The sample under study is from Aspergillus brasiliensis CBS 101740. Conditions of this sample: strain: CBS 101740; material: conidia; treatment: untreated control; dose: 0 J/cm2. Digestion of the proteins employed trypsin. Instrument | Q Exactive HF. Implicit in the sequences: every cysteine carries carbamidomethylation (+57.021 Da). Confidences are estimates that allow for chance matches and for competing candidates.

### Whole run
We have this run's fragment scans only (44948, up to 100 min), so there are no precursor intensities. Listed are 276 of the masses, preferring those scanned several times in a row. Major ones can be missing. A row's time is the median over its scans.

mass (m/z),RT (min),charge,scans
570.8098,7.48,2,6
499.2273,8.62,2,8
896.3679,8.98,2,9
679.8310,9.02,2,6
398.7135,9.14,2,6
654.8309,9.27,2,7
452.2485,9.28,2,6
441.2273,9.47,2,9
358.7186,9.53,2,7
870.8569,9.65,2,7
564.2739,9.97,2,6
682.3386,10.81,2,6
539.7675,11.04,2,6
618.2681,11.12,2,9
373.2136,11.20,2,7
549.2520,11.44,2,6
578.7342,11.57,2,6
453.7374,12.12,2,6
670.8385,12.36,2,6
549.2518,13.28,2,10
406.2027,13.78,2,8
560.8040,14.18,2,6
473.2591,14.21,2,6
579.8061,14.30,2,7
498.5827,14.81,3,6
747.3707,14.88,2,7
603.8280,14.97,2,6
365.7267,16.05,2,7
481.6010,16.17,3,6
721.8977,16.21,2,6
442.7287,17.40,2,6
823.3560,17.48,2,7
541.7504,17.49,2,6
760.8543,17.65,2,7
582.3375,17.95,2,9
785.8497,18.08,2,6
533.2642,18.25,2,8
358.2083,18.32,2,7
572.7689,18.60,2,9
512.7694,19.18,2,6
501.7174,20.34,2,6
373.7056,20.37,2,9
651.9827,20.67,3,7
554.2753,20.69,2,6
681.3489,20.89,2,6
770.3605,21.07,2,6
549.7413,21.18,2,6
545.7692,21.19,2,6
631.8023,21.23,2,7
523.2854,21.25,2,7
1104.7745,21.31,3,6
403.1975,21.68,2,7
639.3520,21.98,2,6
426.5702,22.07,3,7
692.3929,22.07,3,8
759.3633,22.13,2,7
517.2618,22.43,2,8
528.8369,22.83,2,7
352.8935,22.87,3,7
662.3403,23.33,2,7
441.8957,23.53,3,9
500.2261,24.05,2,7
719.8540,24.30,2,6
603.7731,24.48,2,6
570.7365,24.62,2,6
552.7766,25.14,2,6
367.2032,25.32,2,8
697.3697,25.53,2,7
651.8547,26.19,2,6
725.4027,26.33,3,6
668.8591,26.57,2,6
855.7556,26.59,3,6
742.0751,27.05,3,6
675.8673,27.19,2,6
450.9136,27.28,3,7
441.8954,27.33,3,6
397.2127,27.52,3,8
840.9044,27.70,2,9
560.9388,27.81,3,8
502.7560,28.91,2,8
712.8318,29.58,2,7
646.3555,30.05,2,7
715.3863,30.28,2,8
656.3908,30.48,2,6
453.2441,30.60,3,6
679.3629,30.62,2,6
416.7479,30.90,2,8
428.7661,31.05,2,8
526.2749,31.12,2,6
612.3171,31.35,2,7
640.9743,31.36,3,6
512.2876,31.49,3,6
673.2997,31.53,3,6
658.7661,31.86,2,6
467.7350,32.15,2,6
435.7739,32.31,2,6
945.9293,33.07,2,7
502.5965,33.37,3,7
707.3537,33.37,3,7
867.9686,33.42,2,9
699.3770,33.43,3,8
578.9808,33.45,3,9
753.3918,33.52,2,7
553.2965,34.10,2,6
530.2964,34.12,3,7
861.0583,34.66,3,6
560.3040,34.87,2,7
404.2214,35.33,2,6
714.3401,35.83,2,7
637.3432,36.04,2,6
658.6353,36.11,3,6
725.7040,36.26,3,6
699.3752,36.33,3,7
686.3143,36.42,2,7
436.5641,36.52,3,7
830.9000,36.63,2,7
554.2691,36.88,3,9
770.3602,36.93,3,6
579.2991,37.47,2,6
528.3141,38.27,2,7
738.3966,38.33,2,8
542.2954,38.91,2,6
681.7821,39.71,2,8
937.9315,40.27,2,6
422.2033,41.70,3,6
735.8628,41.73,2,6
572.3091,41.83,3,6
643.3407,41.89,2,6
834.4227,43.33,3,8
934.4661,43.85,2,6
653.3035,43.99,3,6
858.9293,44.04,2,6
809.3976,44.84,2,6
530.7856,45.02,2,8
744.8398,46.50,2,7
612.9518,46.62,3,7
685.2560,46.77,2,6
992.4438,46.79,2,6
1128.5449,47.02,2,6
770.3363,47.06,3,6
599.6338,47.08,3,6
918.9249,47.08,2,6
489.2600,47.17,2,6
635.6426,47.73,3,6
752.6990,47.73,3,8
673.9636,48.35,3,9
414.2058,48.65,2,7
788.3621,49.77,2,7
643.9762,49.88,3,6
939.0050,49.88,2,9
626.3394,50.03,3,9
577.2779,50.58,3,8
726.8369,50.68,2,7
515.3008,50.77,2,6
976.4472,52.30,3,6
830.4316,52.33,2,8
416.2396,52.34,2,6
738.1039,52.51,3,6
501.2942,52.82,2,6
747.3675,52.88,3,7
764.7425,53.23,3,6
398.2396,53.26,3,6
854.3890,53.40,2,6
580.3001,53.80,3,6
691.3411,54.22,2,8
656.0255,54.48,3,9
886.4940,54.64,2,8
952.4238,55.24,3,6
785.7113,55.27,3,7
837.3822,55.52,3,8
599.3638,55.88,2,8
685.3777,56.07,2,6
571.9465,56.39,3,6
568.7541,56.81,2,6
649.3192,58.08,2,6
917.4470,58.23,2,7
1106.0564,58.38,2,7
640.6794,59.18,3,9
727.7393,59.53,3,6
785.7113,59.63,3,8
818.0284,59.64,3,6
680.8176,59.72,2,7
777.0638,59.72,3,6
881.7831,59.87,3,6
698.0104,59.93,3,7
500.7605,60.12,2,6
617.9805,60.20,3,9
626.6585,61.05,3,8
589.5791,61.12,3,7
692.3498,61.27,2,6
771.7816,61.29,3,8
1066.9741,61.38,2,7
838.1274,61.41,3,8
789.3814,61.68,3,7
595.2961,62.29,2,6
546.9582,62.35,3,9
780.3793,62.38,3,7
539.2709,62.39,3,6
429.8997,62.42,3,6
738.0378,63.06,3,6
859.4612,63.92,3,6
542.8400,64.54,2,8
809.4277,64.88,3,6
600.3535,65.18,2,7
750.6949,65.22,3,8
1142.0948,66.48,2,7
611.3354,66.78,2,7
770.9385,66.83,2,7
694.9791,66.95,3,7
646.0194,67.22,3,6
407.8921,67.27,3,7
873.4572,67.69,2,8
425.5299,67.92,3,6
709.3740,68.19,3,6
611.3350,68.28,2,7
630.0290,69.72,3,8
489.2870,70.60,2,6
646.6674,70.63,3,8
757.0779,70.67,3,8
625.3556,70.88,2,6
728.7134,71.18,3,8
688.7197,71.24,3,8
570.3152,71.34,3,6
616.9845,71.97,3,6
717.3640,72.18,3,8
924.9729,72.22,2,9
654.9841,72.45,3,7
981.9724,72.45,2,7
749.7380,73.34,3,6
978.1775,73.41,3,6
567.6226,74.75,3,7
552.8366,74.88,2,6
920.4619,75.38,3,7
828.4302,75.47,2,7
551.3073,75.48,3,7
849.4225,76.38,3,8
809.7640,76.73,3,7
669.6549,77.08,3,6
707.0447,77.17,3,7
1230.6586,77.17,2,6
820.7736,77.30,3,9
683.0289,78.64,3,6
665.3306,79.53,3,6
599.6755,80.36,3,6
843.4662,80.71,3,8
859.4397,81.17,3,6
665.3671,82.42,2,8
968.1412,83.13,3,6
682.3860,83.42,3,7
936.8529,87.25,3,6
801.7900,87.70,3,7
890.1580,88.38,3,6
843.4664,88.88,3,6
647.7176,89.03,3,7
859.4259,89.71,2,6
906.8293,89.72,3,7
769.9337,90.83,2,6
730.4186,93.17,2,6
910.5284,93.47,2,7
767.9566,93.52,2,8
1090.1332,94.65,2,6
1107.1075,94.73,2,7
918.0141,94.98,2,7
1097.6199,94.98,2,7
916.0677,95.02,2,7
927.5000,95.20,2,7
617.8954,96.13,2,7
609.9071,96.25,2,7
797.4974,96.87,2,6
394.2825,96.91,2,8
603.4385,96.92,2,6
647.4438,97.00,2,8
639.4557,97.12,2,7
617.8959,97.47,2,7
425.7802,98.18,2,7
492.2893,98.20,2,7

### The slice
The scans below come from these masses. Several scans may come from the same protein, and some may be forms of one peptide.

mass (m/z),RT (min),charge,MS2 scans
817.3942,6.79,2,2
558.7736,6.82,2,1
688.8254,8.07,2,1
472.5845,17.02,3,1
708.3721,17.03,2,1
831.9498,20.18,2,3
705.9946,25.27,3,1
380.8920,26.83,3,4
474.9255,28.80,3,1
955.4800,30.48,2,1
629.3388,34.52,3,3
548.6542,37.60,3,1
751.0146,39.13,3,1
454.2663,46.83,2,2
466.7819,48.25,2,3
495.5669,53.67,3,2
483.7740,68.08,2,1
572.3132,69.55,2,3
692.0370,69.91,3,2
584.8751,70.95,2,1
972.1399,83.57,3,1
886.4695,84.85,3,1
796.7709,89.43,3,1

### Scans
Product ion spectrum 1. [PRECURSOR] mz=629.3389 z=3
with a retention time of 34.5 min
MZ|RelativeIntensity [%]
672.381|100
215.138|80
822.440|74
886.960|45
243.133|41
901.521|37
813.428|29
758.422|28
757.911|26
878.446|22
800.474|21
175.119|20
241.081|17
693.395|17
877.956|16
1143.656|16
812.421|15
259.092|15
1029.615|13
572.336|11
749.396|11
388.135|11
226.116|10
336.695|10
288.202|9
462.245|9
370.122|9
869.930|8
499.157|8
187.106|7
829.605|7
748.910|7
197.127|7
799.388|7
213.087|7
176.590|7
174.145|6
Call: IEEEELNKTKPIWTR (almost certain, 99%)
From: Histidine kinase/HSP90-like ATPase domain-containing protein (ASPBRDRAFT_131464, A0A1L9UCE4)
Fragment ions:
175.119	y1+
215.138	a2+
241.081	internal EE-H2O
243.133	b2+
259.092	internal EE
336.695	y5++
370.122	internal EEE-H2O
388.135	internal EEE
462.245	y3+
572.336	y9++
672.381	y5+
693.395	y11++
748.910	y12-H2O++
749.396	y12-NH3++
757.911	y12++
800.474	y6+
813.428	y13-H2O++
822.440	y13++
877.956	y14-H2O++
878.446	y14-NH3++
886.960	y14++
901.521	y7+
1029.615	y8+
1143.656	y9+

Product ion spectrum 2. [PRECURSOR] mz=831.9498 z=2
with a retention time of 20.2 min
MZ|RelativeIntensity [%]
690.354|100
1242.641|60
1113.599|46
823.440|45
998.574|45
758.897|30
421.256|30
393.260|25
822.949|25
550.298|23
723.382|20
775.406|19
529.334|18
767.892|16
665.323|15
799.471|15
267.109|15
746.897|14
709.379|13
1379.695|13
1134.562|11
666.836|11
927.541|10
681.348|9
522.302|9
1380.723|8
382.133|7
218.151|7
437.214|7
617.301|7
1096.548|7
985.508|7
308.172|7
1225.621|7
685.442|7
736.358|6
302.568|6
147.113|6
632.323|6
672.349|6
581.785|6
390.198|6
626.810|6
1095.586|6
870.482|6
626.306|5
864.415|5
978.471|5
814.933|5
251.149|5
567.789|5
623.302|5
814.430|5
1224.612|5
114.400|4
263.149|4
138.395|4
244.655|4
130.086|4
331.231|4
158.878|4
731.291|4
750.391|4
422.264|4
Call: LGIHEDAQNRPTLAK (almost certain, 99%)
From: Histidine kinase/HSP90-like ATPase domain-containing protein (ASPBRDRAFT_131464, A0A1L9UCE4)
Fragment ions:
130.086	y1-NH3+
147.113	y1+
218.151	y2+
251.149	internal IH
267.109	internal HE
308.172	internal GIH
331.231	y3+
382.133	internal HED
393.260	a4+
421.256	b4+
437.214	internal GIHE
522.302	a5+
529.334	y5+
550.298	b5+
567.789	b10++
665.323	b6+
666.836	b12++
681.348	y12-H2O++
685.442	y6+
690.354	y12++
723.382	b13++
736.358	b7+
746.897	y13++
750.391	b14-NH3++
758.897	b14++
775.406	y14++
799.471	y7+
822.949	p-H2O++
823.440	p-NH3++
864.415	b8+
927.541	y8+
978.471	b9+
998.574	y9+
1095.586	y10-H2O+
1113.599	y10+
1134.562	b10+
1225.621	y11-NH3+
1242.641	y11+
1379.695	y12+

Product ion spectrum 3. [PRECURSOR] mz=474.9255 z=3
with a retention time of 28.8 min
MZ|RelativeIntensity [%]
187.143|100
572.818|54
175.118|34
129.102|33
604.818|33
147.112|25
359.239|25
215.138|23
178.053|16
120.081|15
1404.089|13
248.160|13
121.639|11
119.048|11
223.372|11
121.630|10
Call: TLTIRDTGIGM[Oxidation]TK (highly likely, 90%)
From: Histidine kinase/HSP90-like ATPase domain-containing protein (ASPBRDRAFT_131464, A0A1L9UCE4)
Fragment ions:
129.102	y1-H2O+
147.112	y1+
187.143	a2+
215.138	b2+
248.160	y2+
572.818	y11-CH4SO++
604.818	y11++

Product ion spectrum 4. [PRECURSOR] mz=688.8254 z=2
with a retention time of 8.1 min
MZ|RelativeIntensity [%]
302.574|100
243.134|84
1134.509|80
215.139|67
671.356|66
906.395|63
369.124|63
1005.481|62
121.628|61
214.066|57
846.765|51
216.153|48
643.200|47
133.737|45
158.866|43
Call: IEEVDEEEEKK (highly likely, 90%)
From: Histidine kinase/HSP90-like ATPase domain-containing protein (ASPBRDRAFT_131464, A0A1L9UCE4)
Fragment ions:
215.139	a2+
243.134	b2+
906.395	y7+
1005.481	y8+
1134.509	y9+

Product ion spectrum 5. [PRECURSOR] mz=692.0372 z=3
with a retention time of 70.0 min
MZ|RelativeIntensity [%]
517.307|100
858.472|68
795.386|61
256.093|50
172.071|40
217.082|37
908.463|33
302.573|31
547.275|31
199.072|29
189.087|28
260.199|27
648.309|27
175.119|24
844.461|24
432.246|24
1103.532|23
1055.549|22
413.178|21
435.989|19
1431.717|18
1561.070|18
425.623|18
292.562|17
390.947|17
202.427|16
Call: DTGIGMTKADLINNLGTIAR (highly likely, 90%)
From: Histidine kinase/HSP90-like ATPase domain-containing protein (ASPBRDRAFT_131464, A0A1L9UCE4)
Fragment ions:
175.119	y1+
189.087	a2+
199.072	b2-H2O+
217.082	b2+
256.093	b3-H2O+
517.307	y5+
844.461	y16++
858.472	y8+
1103.532	b11+

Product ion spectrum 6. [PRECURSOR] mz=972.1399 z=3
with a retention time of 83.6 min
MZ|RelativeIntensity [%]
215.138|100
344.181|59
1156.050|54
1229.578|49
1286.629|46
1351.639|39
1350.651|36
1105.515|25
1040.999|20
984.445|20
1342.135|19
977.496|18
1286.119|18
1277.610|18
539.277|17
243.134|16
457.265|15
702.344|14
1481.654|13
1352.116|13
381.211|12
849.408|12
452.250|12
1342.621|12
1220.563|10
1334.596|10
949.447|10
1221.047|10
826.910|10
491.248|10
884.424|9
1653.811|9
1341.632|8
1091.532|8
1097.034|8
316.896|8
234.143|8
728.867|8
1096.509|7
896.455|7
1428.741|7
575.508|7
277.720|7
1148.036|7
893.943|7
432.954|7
Call: TLELFTEIAEDREQFDKFYSAFSK (almost certain, 99%)
From: Histidine kinase/HSP90-like ATPase domain-containing protein (ASPBRDRAFT_131464, A0A1L9UCE4)
Fragment ions:
215.138	b2+
234.143	y2+
243.134	internal LE
344.181	b3+
381.211	y3+
452.250	y4+
457.265	b4+
491.248	internal ELFT
539.277	y5+
702.344	y6+
826.910	y13++
849.408	y7+
884.424	y14++
977.496	y8+
984.445	y16++
1040.999	y17++
1096.509	y18-H2O++
1105.515	y18++
1156.050	y19++
1220.563	y20-H2O++
1221.047	y20-NH3++
1229.578	y20++
1277.610	y21-NH3++
1286.119	y21++
1286.629	y21++ iso1
1341.632	y22-H2O++
1342.135	y22-NH3++
1350.651	y22++

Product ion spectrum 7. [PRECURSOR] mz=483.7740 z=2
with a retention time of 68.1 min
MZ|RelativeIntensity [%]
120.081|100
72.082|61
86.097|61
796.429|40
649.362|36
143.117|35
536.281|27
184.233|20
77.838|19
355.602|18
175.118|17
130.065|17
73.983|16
Call: VAFIDFVR (almost certain, 99%)
From: Protein kinase domain-containing protein (ASPBRDRAFT_190196, A0A1L9UZ78)
Fragment ions:
72.082	imm(V)
86.097	imm(L/I)
120.081	imm(F)
143.117	a2+
175.118	y1+
536.281	y4+
649.362	y5+
796.429	y6+

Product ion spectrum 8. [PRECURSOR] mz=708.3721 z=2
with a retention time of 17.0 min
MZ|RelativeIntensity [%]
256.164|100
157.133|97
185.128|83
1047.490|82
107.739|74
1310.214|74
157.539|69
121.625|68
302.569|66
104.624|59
Call: AIALDNKHGFSSR (highly likely, 90%)
From: RRM domain-containing protein (ASPBRDRAFT_43218, A0A1L9UJI4)
Fragment ions:
157.133	a2+
185.128	b2+
256.164	b3+
1047.490	y9+

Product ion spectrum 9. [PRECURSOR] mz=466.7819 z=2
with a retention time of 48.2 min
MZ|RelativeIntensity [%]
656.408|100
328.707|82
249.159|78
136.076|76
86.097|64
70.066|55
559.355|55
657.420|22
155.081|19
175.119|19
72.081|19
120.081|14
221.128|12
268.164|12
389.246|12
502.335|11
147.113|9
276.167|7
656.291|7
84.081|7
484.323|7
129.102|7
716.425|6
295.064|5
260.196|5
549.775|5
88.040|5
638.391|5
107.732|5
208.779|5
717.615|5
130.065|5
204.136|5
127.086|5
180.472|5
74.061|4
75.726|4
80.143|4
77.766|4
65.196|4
Call: YIPGLLTR (almost certain, 99%)
From: Mannose-6-phosphate isomerase (ASPBRDRAFT_127322, A0A1L9UHV0)
Fragment ions:
70.066	imm(P)
74.061	imm(T)
86.097	imm(L/I)
127.086	internal PG-CO
136.076	imm(Y)
155.081	internal PG
175.119	y1+
249.159	a2+
268.164	internal IPG
276.167	y2+
328.707	y6++
389.246	y3+
484.323	y4-H2O+
502.335	y4+
559.355	y5+
656.408	y6+

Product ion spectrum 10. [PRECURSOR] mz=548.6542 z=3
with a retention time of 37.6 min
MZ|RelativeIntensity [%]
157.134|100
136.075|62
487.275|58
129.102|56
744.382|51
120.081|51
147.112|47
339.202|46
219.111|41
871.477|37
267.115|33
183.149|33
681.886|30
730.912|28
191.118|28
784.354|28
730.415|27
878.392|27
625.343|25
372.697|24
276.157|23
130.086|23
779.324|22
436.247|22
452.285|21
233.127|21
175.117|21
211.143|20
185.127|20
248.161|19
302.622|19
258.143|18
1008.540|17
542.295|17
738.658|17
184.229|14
Call: ALPLQIHPDKALAEK (almost certain, 99%)
From: Mannose-6-phosphate isomerase (ASPBRDRAFT_127322, A0A1L9UHV0)
Fragment ions:
129.102	y1-H2O+
130.086	y1-NH3+
147.112	y1+
157.134	a2+
185.127	b2+
258.143	y2-H2O+
276.157	y2+
339.202	internal PLQ
436.247	y8++
452.285	internal LPLQ
487.275	y13+++
625.343	y11++
681.886	y12++
730.415	y13++
730.912	y13++ iso1
871.477	y8+
1008.540	y9+

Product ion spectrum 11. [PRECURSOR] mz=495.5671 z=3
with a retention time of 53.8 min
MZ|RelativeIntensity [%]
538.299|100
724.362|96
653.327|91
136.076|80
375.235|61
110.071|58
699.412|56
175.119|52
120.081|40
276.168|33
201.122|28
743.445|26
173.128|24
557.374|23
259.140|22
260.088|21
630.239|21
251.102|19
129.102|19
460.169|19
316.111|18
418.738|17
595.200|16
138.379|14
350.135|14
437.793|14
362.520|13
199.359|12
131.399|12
Call: SGDEATSLADYVTR (almost certain, 99%)
From: Histidine kinase/HSP90-like ATPase domain-containing protein (ASPBRDRAFT_131464, A0A1L9UCE4)
Fragment ions:
136.076	imm(Y)
173.128	internal SL-CO
175.119	y1+
201.122	internal SL
259.140	y2-NH3+
260.088	b3+
276.168	y2+
350.135	internal ADY
375.235	y3+
460.169	b5+
538.299	y4+
630.239	b7-H2O+
653.327	y5+
724.362	y6+

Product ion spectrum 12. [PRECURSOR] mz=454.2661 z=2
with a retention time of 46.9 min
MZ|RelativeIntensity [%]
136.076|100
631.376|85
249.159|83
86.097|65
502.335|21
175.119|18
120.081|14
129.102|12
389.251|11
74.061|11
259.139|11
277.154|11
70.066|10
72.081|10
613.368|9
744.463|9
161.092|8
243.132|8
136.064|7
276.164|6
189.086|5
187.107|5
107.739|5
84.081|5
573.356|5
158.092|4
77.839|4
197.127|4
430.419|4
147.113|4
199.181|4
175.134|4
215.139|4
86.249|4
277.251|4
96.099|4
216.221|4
Call: YIENKLK (more likely than not, 65%); else other (less likely, 35%)
From: RNA helicase (ASPBRDRAFT_32868, A0A1L9UBR7), if the peptide is right
Fragment ions:
84.081	imm(K-NH3)
86.097	imm(L/I)
129.102	y1-H2O+
136.076	imm(Y)
147.113	y1+
215.139	internal IE-CO
243.132	internal IE
249.159	a2+
277.154	b2+
502.335	y4+
613.368	y5-H2O+
631.376	y5+
744.463	y6+

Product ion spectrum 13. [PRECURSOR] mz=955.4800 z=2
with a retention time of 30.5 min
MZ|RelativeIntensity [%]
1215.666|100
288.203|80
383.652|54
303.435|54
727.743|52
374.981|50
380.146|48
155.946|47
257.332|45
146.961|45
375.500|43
Call: YESLSDPSKLDSGKDLR (about even, 60%); else other (about even, 40%)
From: Histidine kinase/HSP90-like ATPase domain-containing protein (ASPBRDRAFT_131464, A0A1L9UCE4), if the peptide is right
Fragment ions:
288.203	y2+
380.146	b3+
1215.666	y11+

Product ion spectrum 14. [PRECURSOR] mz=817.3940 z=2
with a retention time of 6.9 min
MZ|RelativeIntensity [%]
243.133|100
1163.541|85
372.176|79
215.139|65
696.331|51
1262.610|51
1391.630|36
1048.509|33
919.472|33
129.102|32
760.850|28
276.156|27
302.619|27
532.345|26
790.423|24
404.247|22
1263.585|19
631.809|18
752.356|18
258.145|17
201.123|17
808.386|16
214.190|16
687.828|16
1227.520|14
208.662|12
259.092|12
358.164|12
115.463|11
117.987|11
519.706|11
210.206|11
Compared with scan 4, the neutral mass is about 257.14 Da heavier. Shared peaks include scan 4's b2+. Moved by the same mass: that scan's y7+ to 1163.541 (y9+ here), y8+ to 1262.610 (y10+ here).
Call: IEEVDEEEEKKEK (almost certain, 99%)
From: Histidine kinase/HSP90-like ATPase domain-containing protein (ASPBRDRAFT_131464, A0A1L9UCE4)
Fragment ions:
129.102	y1-H2O+
215.139	a2+
243.133	b2+
258.145	y2-H2O+
259.092	internal EE
276.156	y2+
372.176	b3+
404.247	y3+
532.345	y4+
631.809	y10++
696.331	y11++
760.850	y12++
790.423	y6+
808.386	p-H2O++
919.472	y7+
1048.509	y8+
1163.541	y9+
1262.610	y10+

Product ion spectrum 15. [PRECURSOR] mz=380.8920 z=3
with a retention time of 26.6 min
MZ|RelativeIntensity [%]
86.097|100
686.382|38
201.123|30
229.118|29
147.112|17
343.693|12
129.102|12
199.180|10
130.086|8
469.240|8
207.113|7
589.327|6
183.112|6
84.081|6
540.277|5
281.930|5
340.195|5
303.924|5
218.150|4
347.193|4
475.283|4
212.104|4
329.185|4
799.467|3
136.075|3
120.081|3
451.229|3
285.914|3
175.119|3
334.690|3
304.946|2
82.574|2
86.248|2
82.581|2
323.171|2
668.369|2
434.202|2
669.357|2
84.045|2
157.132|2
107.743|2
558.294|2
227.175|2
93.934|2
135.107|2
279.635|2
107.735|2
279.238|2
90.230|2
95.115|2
Call: IDLIPNKEAK (almost certain, 99%)
From: Histidine kinase/HSP90-like ATPase domain-containing protein (ASPBRDRAFT_131464, A0A1L9UCE4)
Fragment ions:
84.045	imm(E-H2O)
84.081	imm(K-NH3)
86.097	imm(L/I)
129.102	y1-H2O+
130.086	y1-NH3+
147.112	y1+
199.180	internal LI-CO
201.123	a2+
212.104	internal PN
218.150	y2+
227.175	internal LI
229.118	b2+
329.185	y3-H2O+
334.690	y6-H2O++
340.195	internal PNK
343.693	y6++
347.193	y3+
469.240	internal PNKE
475.283	y4+
540.277	internal PNKEA
589.327	y5+
668.369	y6-H2O+
669.357	y6-NH3+
686.382	y6+
799.467	y7+

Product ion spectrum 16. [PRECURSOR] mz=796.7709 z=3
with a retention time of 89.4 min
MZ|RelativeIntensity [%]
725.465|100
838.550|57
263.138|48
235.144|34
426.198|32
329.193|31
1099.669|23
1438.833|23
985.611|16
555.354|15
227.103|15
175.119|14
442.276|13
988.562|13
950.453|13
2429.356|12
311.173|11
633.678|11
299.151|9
Call: no confident match

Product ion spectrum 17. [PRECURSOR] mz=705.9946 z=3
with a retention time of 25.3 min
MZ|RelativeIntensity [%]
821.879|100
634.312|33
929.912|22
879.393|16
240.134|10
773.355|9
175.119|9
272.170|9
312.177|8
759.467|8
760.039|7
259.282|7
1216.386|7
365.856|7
Call: GTVTDPYDAGNRDEQPGAPR (highly likely, 90%)
From: Uncharacterized protein (ASPBRDRAFT_141046, A0A1L9V0J0)
Fragment ions:
175.119	y1+
240.134	b3-H2O+
272.170	y2+
634.312	y12++
773.355	y14++
821.879	y15++
879.393	y16++
929.912	y17++

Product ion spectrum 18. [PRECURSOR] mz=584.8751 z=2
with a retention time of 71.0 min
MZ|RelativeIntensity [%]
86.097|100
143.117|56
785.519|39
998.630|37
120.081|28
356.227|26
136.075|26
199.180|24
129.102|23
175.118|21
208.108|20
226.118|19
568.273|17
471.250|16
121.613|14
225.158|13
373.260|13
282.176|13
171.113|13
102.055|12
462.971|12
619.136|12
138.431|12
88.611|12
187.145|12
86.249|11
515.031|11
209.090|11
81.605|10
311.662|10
Call: GIGGVSLLVVVR (highly likely, 90%)
From: Mannose-6-phosphate isomerase (ASPBRDRAFT_127322, A0A1L9UHV0)
Fragment ions:
86.097	imm(L/I)
143.117	a2+
171.113	b2+
175.118	y1+
356.227	y3-NH3+
373.260	y3+
471.250	b6+
785.519	y7+
998.630	y10+

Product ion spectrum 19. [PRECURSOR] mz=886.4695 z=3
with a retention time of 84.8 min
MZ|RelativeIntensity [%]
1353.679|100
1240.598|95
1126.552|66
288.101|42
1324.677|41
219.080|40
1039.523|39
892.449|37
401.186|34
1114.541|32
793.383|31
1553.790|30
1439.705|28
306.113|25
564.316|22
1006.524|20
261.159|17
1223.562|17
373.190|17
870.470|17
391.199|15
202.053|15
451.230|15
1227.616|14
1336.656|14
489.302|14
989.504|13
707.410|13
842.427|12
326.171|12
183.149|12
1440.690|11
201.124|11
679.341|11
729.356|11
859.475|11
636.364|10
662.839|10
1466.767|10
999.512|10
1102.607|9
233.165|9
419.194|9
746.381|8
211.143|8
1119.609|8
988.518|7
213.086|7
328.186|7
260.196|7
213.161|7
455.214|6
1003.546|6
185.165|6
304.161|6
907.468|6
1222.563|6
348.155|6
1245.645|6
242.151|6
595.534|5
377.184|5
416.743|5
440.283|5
Call: QKNFEVLFLVDPIDEYAFTQLK (almost certain, 99%)
From: Histidine kinase/HSP90-like ATPase domain-containing protein (ASPBRDRAFT_131464, A0A1L9UCE4)
Fragment ions:
260.196	y2+
326.171	internal DPI
328.186	internal LVD
377.184	internal FTQ
455.214	internal PIDE
489.302	y4+
636.364	y5+
662.839	y11++
707.410	y6+
729.356	b6-NH3+
746.381	b6+
842.427	b7-NH3+
859.475	b7+
870.470	y7+
988.518	b8-H2O+
989.504	b8-NH3+
999.512	y8+
1006.524	b8+
1102.607	b9-NH3+
1114.541	y9+
1119.609	b9+
1126.552	b19-H2O++
1227.616	y10+
1324.677	y11+
1439.705	y12+
Likely interfering peptide: AM[Oxidation]SILNSFVNDIFER (2+, m/z 886.43): b2+ 219.080, y2+ 304.161, b3+ 306.113, b4+ 419.194, y3+ 451.230, y4+ 564.316, y5+ 679.341, y6+ 793.383, y7+ 892.449, y8+ 1039.523, y10+ 1240.598, y11+ 1353.679, y12+ 1466.767, y13+ 1553.790

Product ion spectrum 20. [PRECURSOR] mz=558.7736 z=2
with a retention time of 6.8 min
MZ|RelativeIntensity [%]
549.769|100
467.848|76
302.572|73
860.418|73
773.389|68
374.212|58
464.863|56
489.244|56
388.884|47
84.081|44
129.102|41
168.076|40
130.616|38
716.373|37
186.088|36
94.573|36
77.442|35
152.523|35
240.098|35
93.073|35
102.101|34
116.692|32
Call: QGASGNIDQAR (almost certain, 99%)
From: Uncharacterized protein (ASPBRDRAFT_141046, A0A1L9V0J0)
Fragment ions:
168.076	b2-H2O+
186.088	b2+
240.098	b3-NH3+
374.212	y3+
489.244	y4+
549.769	p-H2O++
716.373	y6+
773.389	y7+
860.418	y8+

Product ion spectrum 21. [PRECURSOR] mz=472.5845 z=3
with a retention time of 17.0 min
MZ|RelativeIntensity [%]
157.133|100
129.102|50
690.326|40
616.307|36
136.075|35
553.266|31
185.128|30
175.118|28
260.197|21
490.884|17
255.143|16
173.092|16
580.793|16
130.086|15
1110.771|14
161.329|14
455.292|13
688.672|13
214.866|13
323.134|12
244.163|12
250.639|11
Call: AIALDNKHGFSSR (highly likely, 90%)
From: RRM domain-containing protein (ASPBRDRAFT_43218, A0A1L9UJI4)
Fragment ions:
157.133	a2+
175.118	y1+
185.128	b2+
553.266	y5+
580.793	y10++
616.307	y11++
690.326	y6+

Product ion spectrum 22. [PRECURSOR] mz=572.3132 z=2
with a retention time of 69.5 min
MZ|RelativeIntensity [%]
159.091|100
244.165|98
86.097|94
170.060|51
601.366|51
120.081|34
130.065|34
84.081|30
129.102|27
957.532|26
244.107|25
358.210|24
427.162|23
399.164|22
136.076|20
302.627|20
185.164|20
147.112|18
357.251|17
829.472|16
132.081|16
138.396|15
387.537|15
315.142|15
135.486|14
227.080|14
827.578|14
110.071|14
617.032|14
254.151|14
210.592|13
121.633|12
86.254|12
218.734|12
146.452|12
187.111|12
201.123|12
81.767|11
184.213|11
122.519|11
Call: WGAEVPFLPK (almost certain, 99%)
From: Mannose-6-phosphate isomerase (ASPBRDRAFT_127322, A0A1L9UHV0)
Fragment ions:
84.081	imm(K-NH3)
86.097	imm(L/I)
120.081	imm(F)
129.102	y1-H2O+
147.112	y1+
159.091	imm(W)
244.107	b2+
244.165	y2+
315.142	b3+
357.251	y3+
358.210	internal PFL
601.366	y5+
829.472	y7+
957.532	y9+

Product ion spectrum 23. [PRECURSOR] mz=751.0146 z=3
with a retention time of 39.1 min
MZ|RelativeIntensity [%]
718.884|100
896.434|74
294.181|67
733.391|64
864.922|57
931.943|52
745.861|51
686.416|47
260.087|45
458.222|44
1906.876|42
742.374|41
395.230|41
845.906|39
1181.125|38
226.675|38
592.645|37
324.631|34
Call: SGDEATSLADYVTRM[Oxidation]PEHQK (highly likely, 90%)
From: Histidine kinase/HSP90-like ATPase domain-containing protein (ASPBRDRAFT_131464, A0A1L9UCE4)
Fragment ions:
260.087	b3+
745.861	y12++
845.906	y14++
896.434	y15++
931.943	y16++

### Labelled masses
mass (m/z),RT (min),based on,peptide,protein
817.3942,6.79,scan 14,IEEVDEEEEKKEK,Histidine kinase/HSP90-like ATPase domain-containing protein (A0A1L9UCE4)
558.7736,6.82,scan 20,QGASGNIDQAR,Uncharacterized protein (A0A1L9V0J0)
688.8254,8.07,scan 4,IEEVDEEEEKK,Histidine kinase/HSP90-like ATPase domain-containing protein (A0A1L9UCE4)
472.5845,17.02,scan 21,AIALDNKHGFSSR,RRM domain-containing protein (A0A1L9UJI4)
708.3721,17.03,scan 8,AIALDNKHGFSSR,RRM domain-containing protein (A0A1L9UJI4)
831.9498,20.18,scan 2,LGIHEDAQNRPTLAK,Histidine kinase/HSP90-like ATPase domain-containing protein (A0A1L9UCE4)
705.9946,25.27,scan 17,GTVTDPYDAGNRDEQPGAPR,Uncharacterized protein (A0A1L9V0J0)
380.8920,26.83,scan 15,IDLIPNKEAK,Histidine kinase/HSP90-like ATPase domain-containing protein (A0A1L9UCE4)
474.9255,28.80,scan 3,TLTIRDTGIGM[Oxidation]TK,Histidine kinase/HSP90-like ATPase domain-containing protein (A0A1L9UCE4)
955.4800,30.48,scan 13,YESLSDPSKLDSGKDLR (uncertain),"Histidine kinase/HSP90-like ATPase domain-containing protein (A0A1L9UCE4), if the peptide is right"
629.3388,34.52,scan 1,IEEEELNKTKPIWTR,Histidine kinase/HSP90-like ATPase domain-containing protein (A0A1L9UCE4)
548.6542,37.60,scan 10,ALPLQIHPDKALAEK,Mannose-6-phosphate isomerase (A0A1L9UHV0)
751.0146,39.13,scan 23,SGDEATSLADYVTRM[Oxidation]PEHQK,Histidine kinase/HSP90-like ATPase domain-containing protein (A0A1L9UCE4)
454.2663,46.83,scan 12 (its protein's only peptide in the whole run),YIENKLK (uncertain),"RNA helicase (A0A1L9UBR7), if the peptide is right (rests on one peptide)"
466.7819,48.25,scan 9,YIPGLLTR,Mannose-6-phosphate isomerase (A0A1L9UHV0)
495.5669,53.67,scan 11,SGDEATSLADYVTR,Histidine kinase/HSP90-like ATPase domain-containing protein (A0A1L9UCE4)
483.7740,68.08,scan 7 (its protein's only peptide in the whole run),VAFIDFVR,Protein kinase domain-containing protein (A0A1L9UZ78) (rests on one peptide)
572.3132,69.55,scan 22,WGAEVPFLPK,Mannose-6-phosphate isomerase (A0A1L9UHV0)
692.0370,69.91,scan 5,DTGIGMTKADLINNLGTIAR,Histidine kinase/HSP90-like ATPase domain-containing protein (A0A1L9UCE4)
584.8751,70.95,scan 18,GIGGVSLLVVVR,Mannose-6-phosphate isomerase (A0A1L9UHV0)
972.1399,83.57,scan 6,TLELFTEIAEDREQFDKFYSAFSK,Histidine kinase/HSP90-like ATPase domain-containing protein (A0A1L9UCE4)
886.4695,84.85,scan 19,QKNFEVLFLVDPIDEYAFTQLK,Histidine kinase/HSP90-like ATPase domain-containing protein (A0A1L9UCE4)
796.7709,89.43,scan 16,not assigned,-

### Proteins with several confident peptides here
- Scans 1, 2, 3, 4, 5, 6, 11, 14, 15, 19 and 23: 11 peptides of Histidine kinase/HSP90-like ATPase domain-containing protein (ASPBRDRAFT_131464, A0A1L9UCE4). These scans cover residues 64-98, 237-249, 259-273, 394-417, 421-435, 444-463 and 487-508 of its 702 residues. Scan 13 may belong here too.
- Scans 9, 10, 18 and 22: 4 peptides of Mannose-6-phosphate isomerase (ASPBRDRAFT_127322, A0A1L9UHV0). These scans cover residues 85-94, 122-136, 236-243 and 371-382 of its 428 residues.
- Scans 17 and 20: 2 peptides of Uncharacterized protein (ASPBRDRAFT_141046, A0A1L9V0J0). These scans cover residues 46-65 and 341-351 of its 531 residues.